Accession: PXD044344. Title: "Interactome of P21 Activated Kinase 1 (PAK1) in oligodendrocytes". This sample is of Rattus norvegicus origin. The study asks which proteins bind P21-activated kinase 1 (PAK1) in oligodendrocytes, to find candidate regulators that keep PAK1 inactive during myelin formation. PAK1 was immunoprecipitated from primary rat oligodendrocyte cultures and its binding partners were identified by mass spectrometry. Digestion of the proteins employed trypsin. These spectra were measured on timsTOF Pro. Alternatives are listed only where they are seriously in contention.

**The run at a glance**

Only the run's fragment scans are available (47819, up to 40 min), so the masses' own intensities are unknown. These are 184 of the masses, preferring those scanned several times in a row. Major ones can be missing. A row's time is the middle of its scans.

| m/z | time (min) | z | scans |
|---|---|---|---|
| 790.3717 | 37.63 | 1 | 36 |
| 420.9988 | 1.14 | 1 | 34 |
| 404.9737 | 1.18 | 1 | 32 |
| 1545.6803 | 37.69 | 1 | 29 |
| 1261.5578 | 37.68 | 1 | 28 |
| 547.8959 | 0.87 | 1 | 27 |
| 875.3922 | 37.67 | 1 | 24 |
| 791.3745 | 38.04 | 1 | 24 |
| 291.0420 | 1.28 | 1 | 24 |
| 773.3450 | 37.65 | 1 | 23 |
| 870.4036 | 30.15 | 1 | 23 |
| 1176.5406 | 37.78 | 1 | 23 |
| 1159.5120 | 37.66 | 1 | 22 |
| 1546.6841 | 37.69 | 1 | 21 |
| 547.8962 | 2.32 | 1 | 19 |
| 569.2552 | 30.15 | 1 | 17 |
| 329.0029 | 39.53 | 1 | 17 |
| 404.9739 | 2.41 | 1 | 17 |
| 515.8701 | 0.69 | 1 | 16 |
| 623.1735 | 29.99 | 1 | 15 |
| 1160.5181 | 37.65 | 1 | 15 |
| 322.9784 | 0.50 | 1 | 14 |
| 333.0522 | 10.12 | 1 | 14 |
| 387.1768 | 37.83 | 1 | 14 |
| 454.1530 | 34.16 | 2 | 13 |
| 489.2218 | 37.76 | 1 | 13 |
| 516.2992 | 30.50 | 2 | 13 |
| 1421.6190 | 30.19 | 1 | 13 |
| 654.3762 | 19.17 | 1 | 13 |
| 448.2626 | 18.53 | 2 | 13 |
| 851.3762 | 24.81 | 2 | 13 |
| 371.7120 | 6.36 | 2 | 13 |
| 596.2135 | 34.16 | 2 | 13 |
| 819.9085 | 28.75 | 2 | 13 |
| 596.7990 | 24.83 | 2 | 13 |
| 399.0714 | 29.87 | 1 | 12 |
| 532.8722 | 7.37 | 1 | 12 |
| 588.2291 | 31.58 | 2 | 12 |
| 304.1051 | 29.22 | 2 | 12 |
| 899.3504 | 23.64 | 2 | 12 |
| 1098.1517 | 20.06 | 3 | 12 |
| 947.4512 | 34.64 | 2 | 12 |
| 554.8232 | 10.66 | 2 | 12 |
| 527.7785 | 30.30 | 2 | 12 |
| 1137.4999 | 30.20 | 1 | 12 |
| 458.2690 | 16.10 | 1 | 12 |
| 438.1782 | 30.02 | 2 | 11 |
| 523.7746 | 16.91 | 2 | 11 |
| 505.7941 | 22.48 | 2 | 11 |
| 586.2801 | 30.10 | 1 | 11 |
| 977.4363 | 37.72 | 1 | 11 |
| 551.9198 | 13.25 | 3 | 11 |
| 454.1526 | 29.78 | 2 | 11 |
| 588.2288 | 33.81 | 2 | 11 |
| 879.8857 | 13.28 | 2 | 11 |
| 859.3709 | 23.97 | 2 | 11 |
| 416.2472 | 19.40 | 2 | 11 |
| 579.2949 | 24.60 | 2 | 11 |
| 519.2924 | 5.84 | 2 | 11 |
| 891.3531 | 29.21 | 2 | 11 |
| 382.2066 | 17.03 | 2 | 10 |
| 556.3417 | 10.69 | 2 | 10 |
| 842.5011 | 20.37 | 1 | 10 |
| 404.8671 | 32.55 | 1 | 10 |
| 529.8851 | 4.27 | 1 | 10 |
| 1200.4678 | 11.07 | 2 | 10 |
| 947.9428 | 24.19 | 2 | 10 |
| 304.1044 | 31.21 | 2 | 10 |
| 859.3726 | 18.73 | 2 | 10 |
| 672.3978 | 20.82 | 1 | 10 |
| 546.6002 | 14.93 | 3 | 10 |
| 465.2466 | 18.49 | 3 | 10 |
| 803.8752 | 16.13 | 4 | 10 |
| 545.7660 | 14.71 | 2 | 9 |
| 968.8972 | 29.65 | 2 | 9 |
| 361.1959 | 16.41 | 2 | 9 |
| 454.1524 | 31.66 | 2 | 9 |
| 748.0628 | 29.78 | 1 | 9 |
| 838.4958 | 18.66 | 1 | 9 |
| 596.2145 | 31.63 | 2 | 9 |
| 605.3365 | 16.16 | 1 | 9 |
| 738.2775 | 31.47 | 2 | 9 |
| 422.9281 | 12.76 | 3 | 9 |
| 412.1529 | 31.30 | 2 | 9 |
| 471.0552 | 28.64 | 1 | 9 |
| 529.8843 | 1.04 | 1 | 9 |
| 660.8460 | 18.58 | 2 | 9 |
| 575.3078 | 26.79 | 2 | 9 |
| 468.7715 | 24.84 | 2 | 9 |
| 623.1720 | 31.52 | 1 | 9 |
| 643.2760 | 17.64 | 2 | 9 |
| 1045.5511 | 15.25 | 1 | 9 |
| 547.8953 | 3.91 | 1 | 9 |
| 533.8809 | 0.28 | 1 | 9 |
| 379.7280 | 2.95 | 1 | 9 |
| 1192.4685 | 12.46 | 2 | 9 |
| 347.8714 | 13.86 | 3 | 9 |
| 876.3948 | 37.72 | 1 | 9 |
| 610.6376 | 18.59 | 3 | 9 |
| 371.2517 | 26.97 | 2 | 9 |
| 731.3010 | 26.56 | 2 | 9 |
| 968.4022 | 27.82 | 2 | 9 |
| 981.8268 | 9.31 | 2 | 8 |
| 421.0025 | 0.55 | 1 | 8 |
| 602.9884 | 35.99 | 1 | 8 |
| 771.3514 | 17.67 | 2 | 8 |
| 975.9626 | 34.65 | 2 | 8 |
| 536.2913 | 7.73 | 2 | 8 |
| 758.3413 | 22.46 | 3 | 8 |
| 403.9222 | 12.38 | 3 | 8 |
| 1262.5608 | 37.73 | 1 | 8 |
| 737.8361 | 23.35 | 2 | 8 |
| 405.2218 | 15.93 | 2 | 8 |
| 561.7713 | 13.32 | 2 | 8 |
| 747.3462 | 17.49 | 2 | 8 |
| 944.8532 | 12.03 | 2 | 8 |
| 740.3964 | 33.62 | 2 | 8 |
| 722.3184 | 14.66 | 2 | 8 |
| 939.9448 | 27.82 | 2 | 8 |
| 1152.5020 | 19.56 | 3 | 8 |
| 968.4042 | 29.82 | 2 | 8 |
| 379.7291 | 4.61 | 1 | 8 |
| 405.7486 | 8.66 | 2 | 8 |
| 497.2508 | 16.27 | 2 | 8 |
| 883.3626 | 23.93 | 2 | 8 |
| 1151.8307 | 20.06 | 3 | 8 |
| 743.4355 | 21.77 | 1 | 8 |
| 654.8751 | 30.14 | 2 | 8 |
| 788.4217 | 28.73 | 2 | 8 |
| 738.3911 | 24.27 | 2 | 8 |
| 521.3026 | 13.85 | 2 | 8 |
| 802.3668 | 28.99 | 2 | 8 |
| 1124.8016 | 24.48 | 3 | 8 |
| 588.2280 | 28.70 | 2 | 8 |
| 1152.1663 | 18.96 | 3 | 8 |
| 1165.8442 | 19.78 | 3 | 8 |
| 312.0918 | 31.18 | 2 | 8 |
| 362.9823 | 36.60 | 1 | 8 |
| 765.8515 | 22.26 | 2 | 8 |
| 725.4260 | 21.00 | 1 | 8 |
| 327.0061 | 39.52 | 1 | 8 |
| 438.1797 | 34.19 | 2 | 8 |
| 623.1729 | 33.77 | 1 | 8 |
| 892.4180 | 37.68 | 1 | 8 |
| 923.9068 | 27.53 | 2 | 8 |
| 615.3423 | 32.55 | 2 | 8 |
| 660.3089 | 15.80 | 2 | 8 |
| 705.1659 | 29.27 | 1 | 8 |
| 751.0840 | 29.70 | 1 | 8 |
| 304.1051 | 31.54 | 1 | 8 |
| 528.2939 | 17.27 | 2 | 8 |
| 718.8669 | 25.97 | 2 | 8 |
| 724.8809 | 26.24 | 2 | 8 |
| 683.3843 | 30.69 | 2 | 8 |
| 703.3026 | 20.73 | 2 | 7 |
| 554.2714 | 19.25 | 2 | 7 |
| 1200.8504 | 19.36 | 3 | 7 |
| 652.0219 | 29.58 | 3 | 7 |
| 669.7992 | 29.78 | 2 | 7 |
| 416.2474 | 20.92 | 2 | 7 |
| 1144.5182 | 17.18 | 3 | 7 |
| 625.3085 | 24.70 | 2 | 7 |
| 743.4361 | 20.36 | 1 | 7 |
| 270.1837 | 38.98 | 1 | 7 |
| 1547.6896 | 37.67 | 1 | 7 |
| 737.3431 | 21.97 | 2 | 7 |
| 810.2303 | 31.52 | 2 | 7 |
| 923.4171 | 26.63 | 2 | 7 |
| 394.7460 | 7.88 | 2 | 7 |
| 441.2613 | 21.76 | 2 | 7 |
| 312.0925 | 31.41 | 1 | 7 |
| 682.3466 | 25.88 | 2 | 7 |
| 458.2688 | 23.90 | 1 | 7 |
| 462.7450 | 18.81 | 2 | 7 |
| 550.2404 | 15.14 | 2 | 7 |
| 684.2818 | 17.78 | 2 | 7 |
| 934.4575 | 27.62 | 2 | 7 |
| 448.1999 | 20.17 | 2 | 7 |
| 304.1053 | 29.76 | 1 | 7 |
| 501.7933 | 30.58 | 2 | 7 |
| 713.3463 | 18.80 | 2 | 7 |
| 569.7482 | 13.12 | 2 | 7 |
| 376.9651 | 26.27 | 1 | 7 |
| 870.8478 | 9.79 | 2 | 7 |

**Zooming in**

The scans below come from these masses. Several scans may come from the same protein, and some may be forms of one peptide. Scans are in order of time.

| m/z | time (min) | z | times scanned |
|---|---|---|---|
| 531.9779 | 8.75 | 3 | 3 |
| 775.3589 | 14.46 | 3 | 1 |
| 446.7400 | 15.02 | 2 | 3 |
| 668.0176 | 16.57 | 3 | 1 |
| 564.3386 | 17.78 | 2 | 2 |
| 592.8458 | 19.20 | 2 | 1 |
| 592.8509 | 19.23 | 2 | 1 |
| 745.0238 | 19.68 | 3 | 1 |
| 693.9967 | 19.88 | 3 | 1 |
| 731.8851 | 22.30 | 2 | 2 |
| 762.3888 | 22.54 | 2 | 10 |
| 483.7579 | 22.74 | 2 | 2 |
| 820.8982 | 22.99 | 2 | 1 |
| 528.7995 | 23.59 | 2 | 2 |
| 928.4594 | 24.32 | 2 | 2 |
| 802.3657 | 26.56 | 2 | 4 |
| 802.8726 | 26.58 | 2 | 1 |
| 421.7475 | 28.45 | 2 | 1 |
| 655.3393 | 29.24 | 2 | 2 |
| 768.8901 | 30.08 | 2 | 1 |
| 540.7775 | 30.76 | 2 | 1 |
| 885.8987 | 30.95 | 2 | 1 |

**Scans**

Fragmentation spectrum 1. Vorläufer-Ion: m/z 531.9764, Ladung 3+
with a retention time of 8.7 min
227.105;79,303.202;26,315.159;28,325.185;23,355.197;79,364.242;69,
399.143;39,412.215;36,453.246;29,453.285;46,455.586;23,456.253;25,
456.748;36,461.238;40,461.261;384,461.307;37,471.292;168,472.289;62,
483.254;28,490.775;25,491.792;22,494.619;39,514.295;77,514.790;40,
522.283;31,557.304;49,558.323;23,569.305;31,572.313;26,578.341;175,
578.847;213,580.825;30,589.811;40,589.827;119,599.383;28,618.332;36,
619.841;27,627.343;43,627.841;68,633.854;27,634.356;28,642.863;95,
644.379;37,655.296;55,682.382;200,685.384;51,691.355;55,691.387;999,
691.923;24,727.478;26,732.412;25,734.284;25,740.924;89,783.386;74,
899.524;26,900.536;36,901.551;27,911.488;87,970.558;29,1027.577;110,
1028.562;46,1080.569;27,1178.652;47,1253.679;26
Explained peaks:
- y(3) +VGK, 303.20
- y(5) +PA, 471.29
- y(6) +K, 599.38
- y(7) +K, 727.48
- y(7)++, 364.24
- y(9) +GD, 899.52
- y(10) +A, 970.56
- y(11) +G, 1027.58
- y(11)++, 514.30
- y(12)++ +K, 578.34
- y(13)++ +E, 642.86
- y(14)++ +P, 691.39
- y(14)+++, 461.26
- y(15)++ +V, 740.92
- y(13)-H2O++, 633.85
- y(13)-NH3++, 634.36
- y(14)-H2O++, 682.38
- y(15)-NH3++, 732.41
- int PAVG, 325.19
- int PEK, 355.20
- int PEKG, 412.22
- int PEKGA, 483.25
- y(12)++ isotope, 578.85
Sequences that fit: {"IVPEKGAGDKKPAVGK": 0.99}

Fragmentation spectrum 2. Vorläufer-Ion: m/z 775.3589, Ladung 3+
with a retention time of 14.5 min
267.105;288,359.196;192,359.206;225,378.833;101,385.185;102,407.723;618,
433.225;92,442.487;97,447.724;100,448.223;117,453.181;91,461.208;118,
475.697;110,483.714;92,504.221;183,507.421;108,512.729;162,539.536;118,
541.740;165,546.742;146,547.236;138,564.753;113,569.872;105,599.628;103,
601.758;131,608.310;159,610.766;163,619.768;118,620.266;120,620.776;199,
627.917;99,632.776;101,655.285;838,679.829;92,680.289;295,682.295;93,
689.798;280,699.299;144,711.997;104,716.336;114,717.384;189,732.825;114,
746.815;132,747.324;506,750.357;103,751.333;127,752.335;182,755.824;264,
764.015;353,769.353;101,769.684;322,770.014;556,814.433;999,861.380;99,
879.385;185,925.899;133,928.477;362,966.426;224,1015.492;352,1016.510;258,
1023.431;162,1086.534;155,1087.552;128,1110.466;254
Explained peaks:
- y(3) +SPR, 359.21
- y(7), 717.38
- y(7)++, 359.20
- y(8) +P, 814.43
- y(8)++, 407.72
- y(9) +N, 928.48
- y(10) +S, 1015.49
- y(11) +A, 1086.53
- y(14)++ +GSQ, 679.83
- b(2) +EH, 267.11
- b(6), 680.29
- b(7) +A, 751.33
- b(8) +Q, 879.39
- b(9) +S, 966.43
- b(9)++, 483.71
- b(10) +G, 1023.43
- b(11) +S, 1110.47
- b(12)++ +Q, 619.77
- b(13)++ +A, 655.29
- b(15)++ +SN, 755.82
- b(8)-H2O, 861.38
- b(11)-H2O++, 546.74
- b(11)-NH3++, 547.24
- b(12)-H2O++, 610.77
- b(14)-H2O++, 689.80
- b(15)-H2O++, 746.82
- b(15)-NH3++, 747.32
- precursor-H2O+++, 769.35
- precursor-NH3+++, 769.68
- b(12)++ isotope, 620.27
- precursor-NH3+++ isotope, 770.01
Sequences that fit: {"EHANIDAQSGSQASNPSATVSPR": 0.99}

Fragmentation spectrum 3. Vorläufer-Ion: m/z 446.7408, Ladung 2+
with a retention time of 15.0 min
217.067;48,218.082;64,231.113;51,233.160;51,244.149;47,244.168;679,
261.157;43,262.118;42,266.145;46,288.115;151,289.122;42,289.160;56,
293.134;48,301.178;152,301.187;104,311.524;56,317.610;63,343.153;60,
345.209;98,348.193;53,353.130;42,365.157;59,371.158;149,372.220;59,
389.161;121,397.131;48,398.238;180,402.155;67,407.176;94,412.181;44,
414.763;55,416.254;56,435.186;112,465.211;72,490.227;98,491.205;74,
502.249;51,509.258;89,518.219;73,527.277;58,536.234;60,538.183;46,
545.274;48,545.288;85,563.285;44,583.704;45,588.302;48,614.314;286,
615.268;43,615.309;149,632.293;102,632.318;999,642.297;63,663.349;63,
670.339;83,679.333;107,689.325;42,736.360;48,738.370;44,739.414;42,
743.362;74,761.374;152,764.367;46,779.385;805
Explained peaks:
- y(3) +TPK, 345.21
- y(5) +EA, 545.29
- y(6) +S, 632.32
- y(7) +F, 779.39
- b(2) +IF, 261.16
- b(3) +S, 348.19
- y(4)-H2O, 398.24
- y(5)-H2O, 527.28
- y(6)-H2O, 614.31
- y(7)-H2O, 761.37
- a(2), 233.16
- int SEA, 288.12
- int SEAT, 389.16
- int FSEA, 435.19
Sequences that fit: {"IFSEATPK": 0.99}

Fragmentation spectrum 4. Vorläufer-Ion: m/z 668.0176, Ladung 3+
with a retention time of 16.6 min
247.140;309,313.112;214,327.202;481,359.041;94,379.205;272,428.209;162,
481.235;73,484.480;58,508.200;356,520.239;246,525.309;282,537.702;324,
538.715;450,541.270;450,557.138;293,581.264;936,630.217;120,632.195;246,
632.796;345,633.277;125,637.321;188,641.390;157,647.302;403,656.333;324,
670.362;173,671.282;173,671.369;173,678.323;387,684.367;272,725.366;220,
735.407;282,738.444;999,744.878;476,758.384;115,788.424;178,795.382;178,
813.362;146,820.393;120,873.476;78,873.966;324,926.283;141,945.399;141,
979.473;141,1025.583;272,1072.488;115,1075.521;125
Explained peaks:
- y(6), 641.39
- y(7) +P, 738.44
- y(17)++, 873.97
- b(6), 581.26
- b(7) +P, 678.32
- b(10) +TLS, 979.47
- y(3)-H2O, 327.20
- int PNNPTL, 637.32
Sequences that fit: {"SPAPNNPTLSPSTPPAKTPK": 0.90}

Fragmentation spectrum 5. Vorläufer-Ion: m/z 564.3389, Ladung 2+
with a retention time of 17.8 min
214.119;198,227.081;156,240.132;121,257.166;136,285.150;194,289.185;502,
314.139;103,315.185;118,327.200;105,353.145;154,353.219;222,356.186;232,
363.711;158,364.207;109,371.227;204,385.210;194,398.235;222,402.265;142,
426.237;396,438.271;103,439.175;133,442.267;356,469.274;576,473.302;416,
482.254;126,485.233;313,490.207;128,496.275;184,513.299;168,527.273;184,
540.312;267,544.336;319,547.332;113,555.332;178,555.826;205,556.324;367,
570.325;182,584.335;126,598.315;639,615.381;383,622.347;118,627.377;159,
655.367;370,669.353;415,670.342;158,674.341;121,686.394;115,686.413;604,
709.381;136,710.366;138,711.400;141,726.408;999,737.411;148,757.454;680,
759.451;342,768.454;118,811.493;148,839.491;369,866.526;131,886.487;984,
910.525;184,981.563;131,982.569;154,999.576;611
Explained peaks:
- y(3) +AAK, 289.19
- y(4) +L, 402.27
- y(5) +A, 473.30
- y(6) +A, 544.34
- y(7) +A, 615.38
- y(8) +A, 686.41
- y(9) +A, 757.45
- y(10) +E, 886.49
- y(11) +L, 999.58
- b(3) +KLE, 371.23
- b(4) +A, 442.27
- b(5) +A, 513.30
- b(6) +A, 584.34
- b(7) +A, 655.37
- b(8) +A, 726.41
- b(8)++, 363.71
- b(9) +L, 839.49
- b(10) +A, 910.53
- b(11) +A, 981.56
- b(3)-H2O, 353.22
- b(5)-NH3, 496.28
- b(8)-NH3, 709.38
- a(7), 627.38
- a(9), 811.49
- precursor-H2O++, 555.33
- precursor-NH3++, 555.83
- int AAA, 214.12
- int AAAL, 327.20
- b(11) isotope, 982.57
Sequences that fit: {"KLEAAAAALAAK": 0.99}

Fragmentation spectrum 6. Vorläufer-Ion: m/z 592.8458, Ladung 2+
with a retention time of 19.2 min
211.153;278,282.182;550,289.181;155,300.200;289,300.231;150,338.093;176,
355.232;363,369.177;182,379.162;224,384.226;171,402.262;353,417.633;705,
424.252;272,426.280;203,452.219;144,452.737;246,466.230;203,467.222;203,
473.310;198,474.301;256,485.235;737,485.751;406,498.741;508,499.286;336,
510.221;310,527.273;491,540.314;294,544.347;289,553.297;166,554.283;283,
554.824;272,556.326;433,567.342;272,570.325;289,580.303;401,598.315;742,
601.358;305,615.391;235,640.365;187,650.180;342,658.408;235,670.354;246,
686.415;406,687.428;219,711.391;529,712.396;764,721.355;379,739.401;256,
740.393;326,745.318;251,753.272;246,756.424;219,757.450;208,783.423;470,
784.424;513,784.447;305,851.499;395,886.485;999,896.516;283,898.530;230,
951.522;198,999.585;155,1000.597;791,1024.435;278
Explained peaks:
- y(5), 473.31
- y(6) +A, 544.35
- y(7) +A, 615.39
- y(8) +A, 686.42
- y(9) +A, 757.45
- y(10) +E, 886.49
- y(11) +L, 999.59
- b(4), 499.29
- b(5) +A, 570.33
- b(7) +AA, 712.40
- b(8) +A, 783.42
- b(9) +L, 896.52
- b(2)-NH3, 282.18
- b(5)-NH3, 553.30
Sequences that fit: {"(+57.02)-KLEAAAAALAAK": 0.45, "K(+57.02)LEAAAAALAAK": 0.40}

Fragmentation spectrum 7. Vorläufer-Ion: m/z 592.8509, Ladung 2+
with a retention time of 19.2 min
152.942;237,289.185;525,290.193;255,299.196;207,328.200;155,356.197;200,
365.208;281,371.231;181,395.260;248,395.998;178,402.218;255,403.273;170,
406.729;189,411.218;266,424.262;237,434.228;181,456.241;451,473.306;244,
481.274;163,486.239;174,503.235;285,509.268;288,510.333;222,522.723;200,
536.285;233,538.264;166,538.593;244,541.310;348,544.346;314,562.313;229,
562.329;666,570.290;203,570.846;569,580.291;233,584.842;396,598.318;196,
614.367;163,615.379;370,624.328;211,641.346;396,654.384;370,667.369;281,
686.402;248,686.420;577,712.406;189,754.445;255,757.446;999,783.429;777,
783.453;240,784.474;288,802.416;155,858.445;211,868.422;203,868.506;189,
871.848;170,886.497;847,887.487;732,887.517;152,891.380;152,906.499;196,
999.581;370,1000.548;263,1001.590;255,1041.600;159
Compared with scan 5, this peptide measures about 57.02 Da heavier. Recurring here: scan 5's y(3), y(5), y(6), y(7), y(8), y(9), y(10) and y(11). Shifted by that mass: scan 5's b(7) to 712.41, b(8) to 783.43.
Explained peaks:
- y(3) +AAK, 289.19
- y(5) +AL, 473.31
- y(6) +A, 544.35
- y(7) +A, 615.38
- y(8) +A, 686.42
- y(9) +A, 757.45
- y(10) +E, 886.50
- y(11) +L, 999.58
- b(7), 712.41
- b(8) +A, 783.43
- b(3)-NH3, 411.22
- b(4)-H2O, 481.27
- b(6)-NH3, 624.33
Sequences that fit: {"(+57.02)-KLEAAAAALAAK": 0.80, "K(+57.02)LEAAAAALAAK": 0.05}

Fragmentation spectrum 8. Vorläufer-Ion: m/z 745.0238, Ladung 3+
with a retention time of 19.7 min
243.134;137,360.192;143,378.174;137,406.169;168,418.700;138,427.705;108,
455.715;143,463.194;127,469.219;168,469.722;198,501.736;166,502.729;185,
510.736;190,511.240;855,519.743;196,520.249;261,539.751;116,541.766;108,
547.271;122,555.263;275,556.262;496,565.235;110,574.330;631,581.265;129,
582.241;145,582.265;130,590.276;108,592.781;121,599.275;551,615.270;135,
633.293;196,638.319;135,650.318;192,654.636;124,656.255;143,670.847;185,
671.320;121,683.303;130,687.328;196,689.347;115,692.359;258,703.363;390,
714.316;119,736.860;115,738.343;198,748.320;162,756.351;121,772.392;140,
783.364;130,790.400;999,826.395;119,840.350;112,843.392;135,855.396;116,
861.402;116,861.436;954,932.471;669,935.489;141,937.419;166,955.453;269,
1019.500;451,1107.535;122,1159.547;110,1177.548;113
Explained peaks:
- y(5), 574.33
- y(6) +E, 703.36
- y(7) +S, 790.40
- y(8) +A, 861.44
- y(9) +A, 932.47
- y(10) +S, 1019.50
- b(7), 599.28
- b(9) +PS, 783.36
- b(11) +AT, 955.45
- y(7)-H2O, 772.39
- y(10)-NH3++, 501.74
- y(12)-H2O, 1159.55
- b(7)-H2O, 581.27
- b(7)-NH3, 582.24
- b(11)-H2O, 937.42
Sequences that fit: {"QGPGTSAPSATTASSAASEGTLQR": 0.90}

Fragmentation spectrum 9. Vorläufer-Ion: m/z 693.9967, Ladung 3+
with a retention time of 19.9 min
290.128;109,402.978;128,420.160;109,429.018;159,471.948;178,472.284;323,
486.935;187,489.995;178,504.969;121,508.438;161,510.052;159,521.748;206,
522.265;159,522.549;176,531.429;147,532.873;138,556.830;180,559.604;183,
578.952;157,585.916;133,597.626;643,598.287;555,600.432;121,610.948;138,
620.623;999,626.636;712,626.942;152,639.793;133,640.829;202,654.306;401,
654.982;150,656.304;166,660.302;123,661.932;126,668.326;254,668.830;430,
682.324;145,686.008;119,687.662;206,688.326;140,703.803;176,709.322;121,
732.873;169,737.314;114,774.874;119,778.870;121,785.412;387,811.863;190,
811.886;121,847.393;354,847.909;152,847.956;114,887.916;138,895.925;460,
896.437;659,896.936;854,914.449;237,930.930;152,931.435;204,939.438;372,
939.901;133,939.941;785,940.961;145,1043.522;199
Explained peaks:
- y(4), 472.28
- y(7) +PSE, 785.41
- y(8) +E, 914.45
- y(9)++ +Q, 521.75
- y(12)++ +GHV, 668.33
- y(15)++ +TDA, 811.89
- y(16)++ +A, 847.39
- y(17)++ +P, 895.93
- y(17)+++, 597.63
- y(18)++ +S, 939.44
- y(18)+++, 626.64
- b(3) +TTS, 290.13
- y(8)-H2O, 896.44
- y(18)-NH3++, 930.93
- b(13)-NH3++, 639.79
- precursor-NH3+++, 688.33
- y(18)-NH3++ isotope, 931.44
- y(18)++ isotope, 939.94
Sequences that fit: {"TTSPATDAGHVQEPSEPSLR": 0.90}

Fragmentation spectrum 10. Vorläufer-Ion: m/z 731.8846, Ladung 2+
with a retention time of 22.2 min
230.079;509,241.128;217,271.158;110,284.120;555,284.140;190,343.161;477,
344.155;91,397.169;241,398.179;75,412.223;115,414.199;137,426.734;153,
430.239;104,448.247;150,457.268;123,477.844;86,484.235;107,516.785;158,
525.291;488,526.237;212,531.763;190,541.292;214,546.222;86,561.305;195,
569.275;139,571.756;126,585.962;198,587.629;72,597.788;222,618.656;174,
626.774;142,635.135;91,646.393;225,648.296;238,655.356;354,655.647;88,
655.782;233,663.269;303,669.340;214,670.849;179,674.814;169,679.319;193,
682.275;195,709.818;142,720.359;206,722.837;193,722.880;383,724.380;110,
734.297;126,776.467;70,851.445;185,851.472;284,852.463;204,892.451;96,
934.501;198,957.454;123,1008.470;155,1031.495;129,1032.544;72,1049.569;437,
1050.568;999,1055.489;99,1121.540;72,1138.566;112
Explained peaks:
- y(4), 430.24
- y(6) +PQ, 655.36
- y(8) +PV, 851.47
- y(10) +PT, 1049.57
- y(10)++, 525.29
- b(2) +ND, 230.08
- b(3) +L, 343.16
- b(4) +A, 414.20
- y(9)-H2O, 934.50
- y(10)-NH3, 1032.54
- y(10)-NH3++, 516.79
- b(4)-NH3, 397.17
- precursor-H2O++, 722.88
Sequences that fit: {"NDLAPTPVPQSAPR": 0.90}

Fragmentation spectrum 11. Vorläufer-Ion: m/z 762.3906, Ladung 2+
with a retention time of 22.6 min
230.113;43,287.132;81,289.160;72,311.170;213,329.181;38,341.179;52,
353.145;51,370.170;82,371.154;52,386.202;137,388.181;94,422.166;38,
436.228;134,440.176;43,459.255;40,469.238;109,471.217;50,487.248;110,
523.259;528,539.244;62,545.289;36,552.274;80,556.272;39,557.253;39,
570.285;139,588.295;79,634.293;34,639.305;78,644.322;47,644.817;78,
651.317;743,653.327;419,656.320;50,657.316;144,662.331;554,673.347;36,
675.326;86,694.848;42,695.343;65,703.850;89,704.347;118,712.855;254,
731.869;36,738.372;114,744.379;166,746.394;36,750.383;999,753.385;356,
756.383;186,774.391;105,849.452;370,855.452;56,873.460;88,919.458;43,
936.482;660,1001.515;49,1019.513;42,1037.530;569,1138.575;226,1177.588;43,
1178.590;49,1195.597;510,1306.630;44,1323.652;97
Explained peaks:
- y(2) +NR, 289.16
- y(3) +F, 436.23
- y(4) +S, 523.26
- y(5) +Q, 651.32
- y(6) +V, 750.38
- y(7) +V, 849.45
- y(8) +S, 936.48
- y(9) +T, 1037.53
- y(10) +T, 1138.58
- y(11) +G, 1195.60
- y(12) +Q, 1323.65
- y(12)++, 662.33
- y(13)++ +T, 712.86
- b(3) +VTQ, 329.18
- b(4) +G, 386.20
- b(5) +T, 487.25
- b(6) +T, 588.30
- b(7) +S, 675.33
- b(8) +V, 774.39
- b(9) +V, 873.46
- b(10) +Q, 1001.52
- y(5)-NH3, 634.29
- y(8)-NH3, 919.46
- y(9)-H2O, 1019.51
- y(11)-H2O, 1177.59
- y(12)-NH3, 1306.63
- y(12)-H2O++, 653.33
- y(13)-H2O++, 703.85
- y(13)-NH3++, 704.35
- b(3)-H2O, 311.17
- b(5)-H2O, 469.24
- b(6)-H2O, 570.29
- b(7)-H2O, 657.32
- b(8)-H2O, 756.38
- b(9)-H2O, 855.45
- a(5), 459.26
- a(8), 746.39
- precursor-H2O++, 753.39
- int TQ, 230.11
- int TQG, 287.13
- int TQGT, 388.18
- y(11)-H2O isotope, 1178.59
Sequences that fit: {"VTQGTTSVVQSFNR": 0.99}

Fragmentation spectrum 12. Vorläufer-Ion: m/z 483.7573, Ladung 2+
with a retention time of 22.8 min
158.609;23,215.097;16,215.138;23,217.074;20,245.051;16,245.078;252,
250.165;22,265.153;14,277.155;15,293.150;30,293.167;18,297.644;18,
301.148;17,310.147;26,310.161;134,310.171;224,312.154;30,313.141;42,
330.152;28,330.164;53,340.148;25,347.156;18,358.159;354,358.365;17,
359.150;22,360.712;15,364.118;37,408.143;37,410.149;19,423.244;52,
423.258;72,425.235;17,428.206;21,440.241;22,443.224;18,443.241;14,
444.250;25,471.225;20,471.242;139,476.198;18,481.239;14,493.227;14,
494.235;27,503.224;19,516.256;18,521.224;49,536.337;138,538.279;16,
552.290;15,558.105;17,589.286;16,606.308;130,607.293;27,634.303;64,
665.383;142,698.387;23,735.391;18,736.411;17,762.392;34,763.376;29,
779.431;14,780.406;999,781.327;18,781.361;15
Explained peaks:
- b(2) +ED, 245.08
- b(3) +Y, 408.14
- b(4) +L, 521.22
- b(5) +L, 634.30
- y(4)-NH3++, 215.14
- a(4), 493.23
Sequences that fit: {"EDYLLSVK": 0.80}
Probably mixed in: SVNELIYK, 2+, precursor 483.26. Ions: b(3) 301.15, y(3) 423.26, y(5) 665.38, y(6) 779.43

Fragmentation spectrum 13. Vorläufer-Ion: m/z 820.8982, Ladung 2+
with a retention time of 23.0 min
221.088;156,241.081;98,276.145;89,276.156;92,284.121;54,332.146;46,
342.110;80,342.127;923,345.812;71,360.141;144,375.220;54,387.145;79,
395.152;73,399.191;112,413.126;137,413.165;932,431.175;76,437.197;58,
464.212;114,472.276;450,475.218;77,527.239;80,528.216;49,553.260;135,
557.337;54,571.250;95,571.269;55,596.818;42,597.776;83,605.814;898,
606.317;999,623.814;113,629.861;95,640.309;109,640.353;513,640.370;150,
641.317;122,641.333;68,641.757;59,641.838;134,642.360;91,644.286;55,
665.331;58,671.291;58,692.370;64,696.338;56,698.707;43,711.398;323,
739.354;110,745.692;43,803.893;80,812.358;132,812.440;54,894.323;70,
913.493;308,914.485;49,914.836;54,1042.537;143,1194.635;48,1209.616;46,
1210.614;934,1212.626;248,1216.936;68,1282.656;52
Explained peaks:
- y(2) +EK, 276.16
- y(3) +V, 375.22
- y(4) +P, 472.28
- y(6) +PA, 640.37
- y(7) +A, 711.40
- y(8) +T, 812.44
- y(9) +T, 913.49
- y(10) +E, 1042.54
- y(12) +PA, 1210.61
- y(12)++, 605.81
- y(13)++ +A, 641.33
- b(3) +(+42.01)-SET, 360.14
- b(4) +A, 431.18
- b(5) +P, 528.22
- y(12)-H2O++, 596.82
- b(2)-H2O, 241.08
- b(3)-H2O, 342.13
- b(4)-H2O, 413.17
- a(3), 332.15
- int PAETTA, 571.27
- y(12)++ isotope, 606.32
Sequences that fit: {"(+42.01)-SETAPAETTAPAPVEK": 0.99}

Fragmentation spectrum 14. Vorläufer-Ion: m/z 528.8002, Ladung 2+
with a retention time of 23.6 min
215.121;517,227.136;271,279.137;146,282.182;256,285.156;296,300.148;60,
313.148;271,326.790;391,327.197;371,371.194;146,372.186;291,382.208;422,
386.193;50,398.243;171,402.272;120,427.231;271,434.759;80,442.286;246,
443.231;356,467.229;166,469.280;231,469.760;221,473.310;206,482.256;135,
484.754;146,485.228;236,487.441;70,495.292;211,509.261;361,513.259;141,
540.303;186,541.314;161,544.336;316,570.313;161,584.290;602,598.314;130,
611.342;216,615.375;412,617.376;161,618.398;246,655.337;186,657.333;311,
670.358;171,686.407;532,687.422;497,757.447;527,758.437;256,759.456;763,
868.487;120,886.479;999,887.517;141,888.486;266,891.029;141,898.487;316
Compared with scan 5, the neutral mass is about 71.08 Da lighter. Recurring here: scan 5's y(4), y(5), y(6), y(7), y(8), y(9) and y(10). Shifted by that mass: that scan's b(3) to 300.15 (b(2) here), b(4) to 371.19 (b(3) here), b(6) to 513.26 (b(5) here), b(7) to 584.29 (b(6) here), b(8) to 655.34 (b(7) here).
Explained peaks:
- y(4), 402.27
- y(5) +A, 473.31
- y(6) +A, 544.34
- y(7) +A, 615.38
- y(8) +A, 686.41
- y(9) +A, 757.45
- y(10) +E, 886.48
- b(2) +(+57.02)-LE, 300.15
- b(3) +A, 371.19
- b(5) +AA, 513.26
- b(6) +A, 584.29
- b(7) +A, 655.34
- y(10)-H2O, 868.49
Sequences that fit: {"(+57.02)-LEAAAAALAAK": 0.70}

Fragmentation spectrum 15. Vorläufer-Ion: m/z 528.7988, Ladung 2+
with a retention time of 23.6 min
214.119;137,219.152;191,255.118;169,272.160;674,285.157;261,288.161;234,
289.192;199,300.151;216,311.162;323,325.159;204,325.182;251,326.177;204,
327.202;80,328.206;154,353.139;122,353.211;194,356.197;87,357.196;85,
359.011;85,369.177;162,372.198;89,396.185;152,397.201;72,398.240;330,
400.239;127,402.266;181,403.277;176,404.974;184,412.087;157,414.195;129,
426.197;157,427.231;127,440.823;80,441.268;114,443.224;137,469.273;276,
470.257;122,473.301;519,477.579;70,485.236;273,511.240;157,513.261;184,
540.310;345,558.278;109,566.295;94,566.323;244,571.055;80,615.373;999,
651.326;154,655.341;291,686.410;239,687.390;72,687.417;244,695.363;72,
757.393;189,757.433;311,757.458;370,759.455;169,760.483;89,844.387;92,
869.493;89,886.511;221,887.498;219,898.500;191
Explained peaks:
- y(4), 402.27
- y(5) +A, 473.30
- y(7) +AA, 615.37
- y(8) +A, 686.41
- y(9) +A, 757.46
- b(2) +(+57.02)-LE, 300.15
- b(5) +AAA, 513.26
- b(7) +AA, 655.34
- b(6)-H2O, 566.30
- a(2), 272.16
Sequences that fit: {"(+57.02)-LEAAAAALAAK": 0.45, "LE(+57.02)AAAAALAAK": 0.30}

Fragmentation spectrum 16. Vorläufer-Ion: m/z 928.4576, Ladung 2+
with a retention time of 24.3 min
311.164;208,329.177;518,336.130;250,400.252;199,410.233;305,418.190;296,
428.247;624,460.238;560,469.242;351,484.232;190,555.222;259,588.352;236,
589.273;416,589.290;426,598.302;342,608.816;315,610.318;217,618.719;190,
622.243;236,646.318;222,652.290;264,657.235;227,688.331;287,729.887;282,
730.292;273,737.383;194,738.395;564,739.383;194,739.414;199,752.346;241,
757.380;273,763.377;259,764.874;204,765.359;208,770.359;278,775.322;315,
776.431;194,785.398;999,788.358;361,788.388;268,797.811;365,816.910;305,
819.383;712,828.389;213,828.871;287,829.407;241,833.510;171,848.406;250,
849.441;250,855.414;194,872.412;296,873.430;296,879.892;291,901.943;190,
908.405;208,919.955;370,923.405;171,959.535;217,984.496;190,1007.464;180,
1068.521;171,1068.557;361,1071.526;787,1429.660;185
Explained peaks:
- y(4), 460.24
- y(5) +E, 589.29
- y(7) +PV, 785.40
- y(10) +PVS, 1068.56
- y(16)++, 828.39
- b(3) +LSQ, 329.18
- b(4) +V, 428.25
- b(8), 788.39
- b(10) +PV, 984.50
- b(11) +S, 1071.53
- y(8)-NH3, 855.41
- b(3)-H2O, 311.16
- b(4)-H2O, 410.23
- b(8)-H2O, 770.36
- a(4), 400.25
- precursor-NH3++, 919.96
Sequences that fit: {"LSQVN(+0.98)GSTPVSPVEPESK": 0.80}

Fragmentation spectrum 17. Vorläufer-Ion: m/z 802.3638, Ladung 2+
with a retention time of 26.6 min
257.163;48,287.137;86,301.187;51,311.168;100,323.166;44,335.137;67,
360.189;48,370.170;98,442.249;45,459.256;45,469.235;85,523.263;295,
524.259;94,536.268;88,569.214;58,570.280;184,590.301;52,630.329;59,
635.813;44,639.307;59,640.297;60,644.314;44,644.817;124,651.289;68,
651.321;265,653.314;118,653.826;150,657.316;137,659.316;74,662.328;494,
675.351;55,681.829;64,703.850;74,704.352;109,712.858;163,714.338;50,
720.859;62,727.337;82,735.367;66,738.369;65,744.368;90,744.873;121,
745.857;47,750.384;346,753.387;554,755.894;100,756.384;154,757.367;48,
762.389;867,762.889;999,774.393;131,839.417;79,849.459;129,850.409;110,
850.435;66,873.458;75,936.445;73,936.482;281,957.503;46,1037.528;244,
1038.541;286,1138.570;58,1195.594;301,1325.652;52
Against scan 11, this peptide measures about 79.95 Da heavier. Shared peaks include that scan's y(5), y(6), y(7), y(8), y(9), y(10), y(11) and y(12)++.
Explained peaks:
- y(4), 523.26
- y(5) +Q, 651.32
- y(6) +V, 750.38
- y(7) +V, 849.46
- y(8) +S, 936.48
- y(9) +T, 1037.53
- y(10) +T, 1138.57
- y(11) +G, 1195.59
- y(12)++ +Q, 662.33
- y(12)-H2O++, 653.31
- y(12)-NH3++, 653.83
- y(13)-H3PO4++, 703.85
- b(3)-H3PO4, 311.17
- b(5)-H3PO4, 469.24
- b(6)-H3PO4, 570.28
- b(7)-H3PO4, 657.32
- b(8)-H3PO4, 756.38
- precursor-H3PO4++, 753.39
- y(13)-H3PO4++ isotope, 704.35
- y(9) isotope, 1038.54
Sequences that fit: {"VT(+79.97)QGTTSVVQSFNR": 0.90}

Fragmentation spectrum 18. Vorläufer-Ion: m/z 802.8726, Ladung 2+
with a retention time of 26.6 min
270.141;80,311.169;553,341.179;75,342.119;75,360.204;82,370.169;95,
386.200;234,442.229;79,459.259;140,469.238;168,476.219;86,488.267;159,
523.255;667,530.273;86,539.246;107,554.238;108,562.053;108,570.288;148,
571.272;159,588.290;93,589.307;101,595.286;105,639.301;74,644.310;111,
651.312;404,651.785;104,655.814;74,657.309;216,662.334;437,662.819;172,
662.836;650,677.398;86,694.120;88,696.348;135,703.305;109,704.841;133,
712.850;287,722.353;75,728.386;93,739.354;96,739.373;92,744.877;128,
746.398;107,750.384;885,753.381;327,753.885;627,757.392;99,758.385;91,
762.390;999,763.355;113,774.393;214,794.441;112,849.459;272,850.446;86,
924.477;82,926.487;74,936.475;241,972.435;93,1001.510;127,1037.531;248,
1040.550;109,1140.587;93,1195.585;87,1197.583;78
Explained peaks:
- y(4), 523.26
- y(5) +Q, 651.31
- y(6) +V, 750.38
- y(7) +V, 849.46
- y(8) +S, 936.48
- y(9) +T, 1037.53
- b(4), 386.20
- y(11)-H3PO4++, 589.31
- b(3)-H2O, 311.17
- b(5)-H3PO4, 469.24
- b(6)-H3PO4, 570.29
- b(7)-H3PO4, 657.31
- precursor-H3PO4++, 753.38
- precursor-H3PO4++ isotope, 753.89
Sequences that fit: {"VTQGT(+79.97)TSVVQSFNR isolated at M+1": 0.75, "VT(+79.97)QGTTSVVQSFNR isolated at M+1": 0.25}

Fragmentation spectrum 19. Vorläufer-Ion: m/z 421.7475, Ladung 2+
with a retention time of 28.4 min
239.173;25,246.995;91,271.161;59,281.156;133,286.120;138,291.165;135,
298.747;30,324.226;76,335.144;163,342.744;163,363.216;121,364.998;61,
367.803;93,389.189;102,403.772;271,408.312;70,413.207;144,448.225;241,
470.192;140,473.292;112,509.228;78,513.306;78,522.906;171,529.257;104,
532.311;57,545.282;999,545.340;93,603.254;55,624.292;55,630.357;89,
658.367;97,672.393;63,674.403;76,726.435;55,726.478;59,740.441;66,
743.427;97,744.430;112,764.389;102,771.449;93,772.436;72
Explained peaks:
- y(2) +C(+57.02)R, 335.14
- y(3) +L, 448.23
- y(4) +P, 545.28
- y(5) +L, 658.37
- y(6) +L, 771.45
- int LLP, 324.23
Sequences that fit: {"ALLPLC(+57.02)R": 0.98}

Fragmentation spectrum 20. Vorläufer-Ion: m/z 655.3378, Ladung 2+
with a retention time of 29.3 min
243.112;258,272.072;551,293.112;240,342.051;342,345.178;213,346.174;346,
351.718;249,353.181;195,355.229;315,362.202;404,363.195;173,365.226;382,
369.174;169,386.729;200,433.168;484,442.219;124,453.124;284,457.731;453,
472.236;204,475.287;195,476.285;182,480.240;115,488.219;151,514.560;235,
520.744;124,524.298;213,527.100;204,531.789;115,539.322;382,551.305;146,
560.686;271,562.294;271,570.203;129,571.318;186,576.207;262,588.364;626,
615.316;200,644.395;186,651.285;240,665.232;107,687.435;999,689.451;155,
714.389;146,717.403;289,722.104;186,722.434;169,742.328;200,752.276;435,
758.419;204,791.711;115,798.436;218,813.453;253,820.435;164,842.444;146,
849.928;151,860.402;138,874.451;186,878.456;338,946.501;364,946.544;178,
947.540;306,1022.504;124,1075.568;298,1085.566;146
Explained peaks:
- y(3) +QSK, 362.20
- y(4) +L, 475.29
- y(5) +L, 588.36
- y(6) +V, 687.44
- y(8) +C(+57.02)V, 946.54
- y(9) +E, 1075.57
- y(3)-NH3, 345.18
Sequences that fit: {"AYEC(+57.02)VVLLQSK": 0.99}

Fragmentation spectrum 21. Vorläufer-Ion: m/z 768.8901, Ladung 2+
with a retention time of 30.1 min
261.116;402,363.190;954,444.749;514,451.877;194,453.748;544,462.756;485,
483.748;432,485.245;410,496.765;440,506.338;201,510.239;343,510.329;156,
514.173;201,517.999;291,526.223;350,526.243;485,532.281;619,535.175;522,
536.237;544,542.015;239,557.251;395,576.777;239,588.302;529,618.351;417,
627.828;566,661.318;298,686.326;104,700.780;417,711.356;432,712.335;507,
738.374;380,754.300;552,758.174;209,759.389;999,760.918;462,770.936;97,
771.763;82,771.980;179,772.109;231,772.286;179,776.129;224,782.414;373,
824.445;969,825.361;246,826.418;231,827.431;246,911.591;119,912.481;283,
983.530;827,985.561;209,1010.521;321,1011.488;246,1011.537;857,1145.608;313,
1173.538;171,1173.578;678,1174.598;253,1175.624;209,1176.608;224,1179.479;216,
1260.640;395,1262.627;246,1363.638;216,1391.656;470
Explained peaks: none
Sequences that fit: no peptide assigned

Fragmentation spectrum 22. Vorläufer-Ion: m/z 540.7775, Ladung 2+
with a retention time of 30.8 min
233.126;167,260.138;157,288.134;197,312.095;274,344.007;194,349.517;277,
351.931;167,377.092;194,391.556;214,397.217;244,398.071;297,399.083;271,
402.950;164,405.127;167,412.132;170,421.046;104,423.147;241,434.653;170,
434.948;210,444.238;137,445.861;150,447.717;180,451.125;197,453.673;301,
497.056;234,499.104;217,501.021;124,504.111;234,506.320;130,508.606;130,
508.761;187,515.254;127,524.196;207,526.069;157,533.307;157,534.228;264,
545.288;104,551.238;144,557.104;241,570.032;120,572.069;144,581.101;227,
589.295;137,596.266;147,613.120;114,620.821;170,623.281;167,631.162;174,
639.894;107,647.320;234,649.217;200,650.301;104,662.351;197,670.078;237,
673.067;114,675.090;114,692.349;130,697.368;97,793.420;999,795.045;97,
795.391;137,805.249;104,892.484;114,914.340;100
Explained peaks:
- y(4), 533.31
- y(6) +PY, 793.42
- y(6)++, 397.22
- y(7) +V, 892.48
- b(3) +MGV, 288.13
- a(3), 260.14
Sequences that fit: {"MGVPYC(+57.02)IIK": 0.40}

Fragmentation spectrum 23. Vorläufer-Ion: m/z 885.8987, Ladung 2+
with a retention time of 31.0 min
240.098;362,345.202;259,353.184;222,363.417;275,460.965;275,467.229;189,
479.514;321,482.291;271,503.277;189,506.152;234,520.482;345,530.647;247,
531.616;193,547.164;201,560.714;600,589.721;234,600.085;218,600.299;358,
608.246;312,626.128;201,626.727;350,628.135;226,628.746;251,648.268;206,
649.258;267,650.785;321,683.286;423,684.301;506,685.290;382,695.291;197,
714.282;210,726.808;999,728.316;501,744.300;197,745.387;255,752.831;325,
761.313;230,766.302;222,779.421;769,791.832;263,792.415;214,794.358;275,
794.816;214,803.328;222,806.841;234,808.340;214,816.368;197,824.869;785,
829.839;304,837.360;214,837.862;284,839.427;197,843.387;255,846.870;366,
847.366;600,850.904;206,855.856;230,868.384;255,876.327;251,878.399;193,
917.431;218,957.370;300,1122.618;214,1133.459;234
Explained peaks: none
Sequences that fit: unknown

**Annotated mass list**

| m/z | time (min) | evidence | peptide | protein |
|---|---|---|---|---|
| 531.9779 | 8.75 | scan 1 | IVPEKGAGDKKPAVGK | Rpl4 |
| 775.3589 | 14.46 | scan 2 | EHANIDAQSGSQASNPSATVSPR | Sirt2 |
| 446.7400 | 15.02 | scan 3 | IFSEATPK | Sirt2 |
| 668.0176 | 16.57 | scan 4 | SPAPNNPTLSPSTPPAKTPK | Mybbp1a |
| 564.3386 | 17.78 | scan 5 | KLEAAAAALAAK | Rpl4 |
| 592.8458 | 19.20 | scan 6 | (+57.02)-KLEAAAAALAAK (site uncertain) | Rpl4 |
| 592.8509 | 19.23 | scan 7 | (+57.02)-KLEAAAAALAAK (site uncertain) | Rpl4 |
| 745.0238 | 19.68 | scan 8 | QGPGTSAPSATTASSAASEGTLQR | Dusp15 |
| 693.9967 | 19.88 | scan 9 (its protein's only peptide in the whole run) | TTSPATDAGHVQEPSEPSLR | Aimp2 (rests on one peptide) |
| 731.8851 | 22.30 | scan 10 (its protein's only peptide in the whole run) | NDLAPTPVPQSAPR | Eif2a (rests on one peptide) |
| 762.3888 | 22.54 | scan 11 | VTQGTTSVVQSFNR | - |
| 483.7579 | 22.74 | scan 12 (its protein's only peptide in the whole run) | EDYLLSVK (uncertain) | Dnah7, if the peptide is right (rests on one peptide) |
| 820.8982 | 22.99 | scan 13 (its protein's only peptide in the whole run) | (+42.01)-SETAPAETTAPAPVEK | H1-5 (rests on one peptide) |
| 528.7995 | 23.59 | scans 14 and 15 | (+57.02)-LEAAAAALAAK (uncertain) | Rpl4, if the peptide is right |
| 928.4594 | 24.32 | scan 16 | LSQVN(+0.98)GSTPVSPVEPESK (uncertain) | Mybbp1a, if the peptide is right |
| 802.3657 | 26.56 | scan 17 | VT(+79.97)QGTTSVVQSFNR | - |
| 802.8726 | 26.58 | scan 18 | VTQGT(+79.97)TSVVQSFNR isolated at M+1 (site uncertain) | - |
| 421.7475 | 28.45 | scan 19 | ALLPLC(+57.02)R | Dusp15 |
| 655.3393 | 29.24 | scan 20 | AYEC(+57.02)VVLLQSK | Rars1 |
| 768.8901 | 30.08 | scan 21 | not assigned | - |
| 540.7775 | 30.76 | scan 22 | MGVPYC(+57.02)IIK (only a guess) | Rpl7a, if the peptide is right |
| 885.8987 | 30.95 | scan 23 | not assigned | - |

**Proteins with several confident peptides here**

- Scans 1, 5, 6 and 7: 2 peptides of Large ribosomal subunit protein uL4 (Rpl4, P50878). These scans cover residues 353-364 and 368-383 of its 421 residues. Scans 14 and 15 may belong here too.
- Scans 2 and 3: 2 peptides of NAD-dependent protein deacetylase sirtuin-2 (Sirt2, Q5RJQ4). These scans cover residues 176-183 and 310-332 of its 350 residues.
- Scans 8 and 19: 2 peptides of Dual specificity protein phosphatase 15 (Dusp15, B4F7B7). These scans cover residues 167-173 and 177-200 of its 236 residues.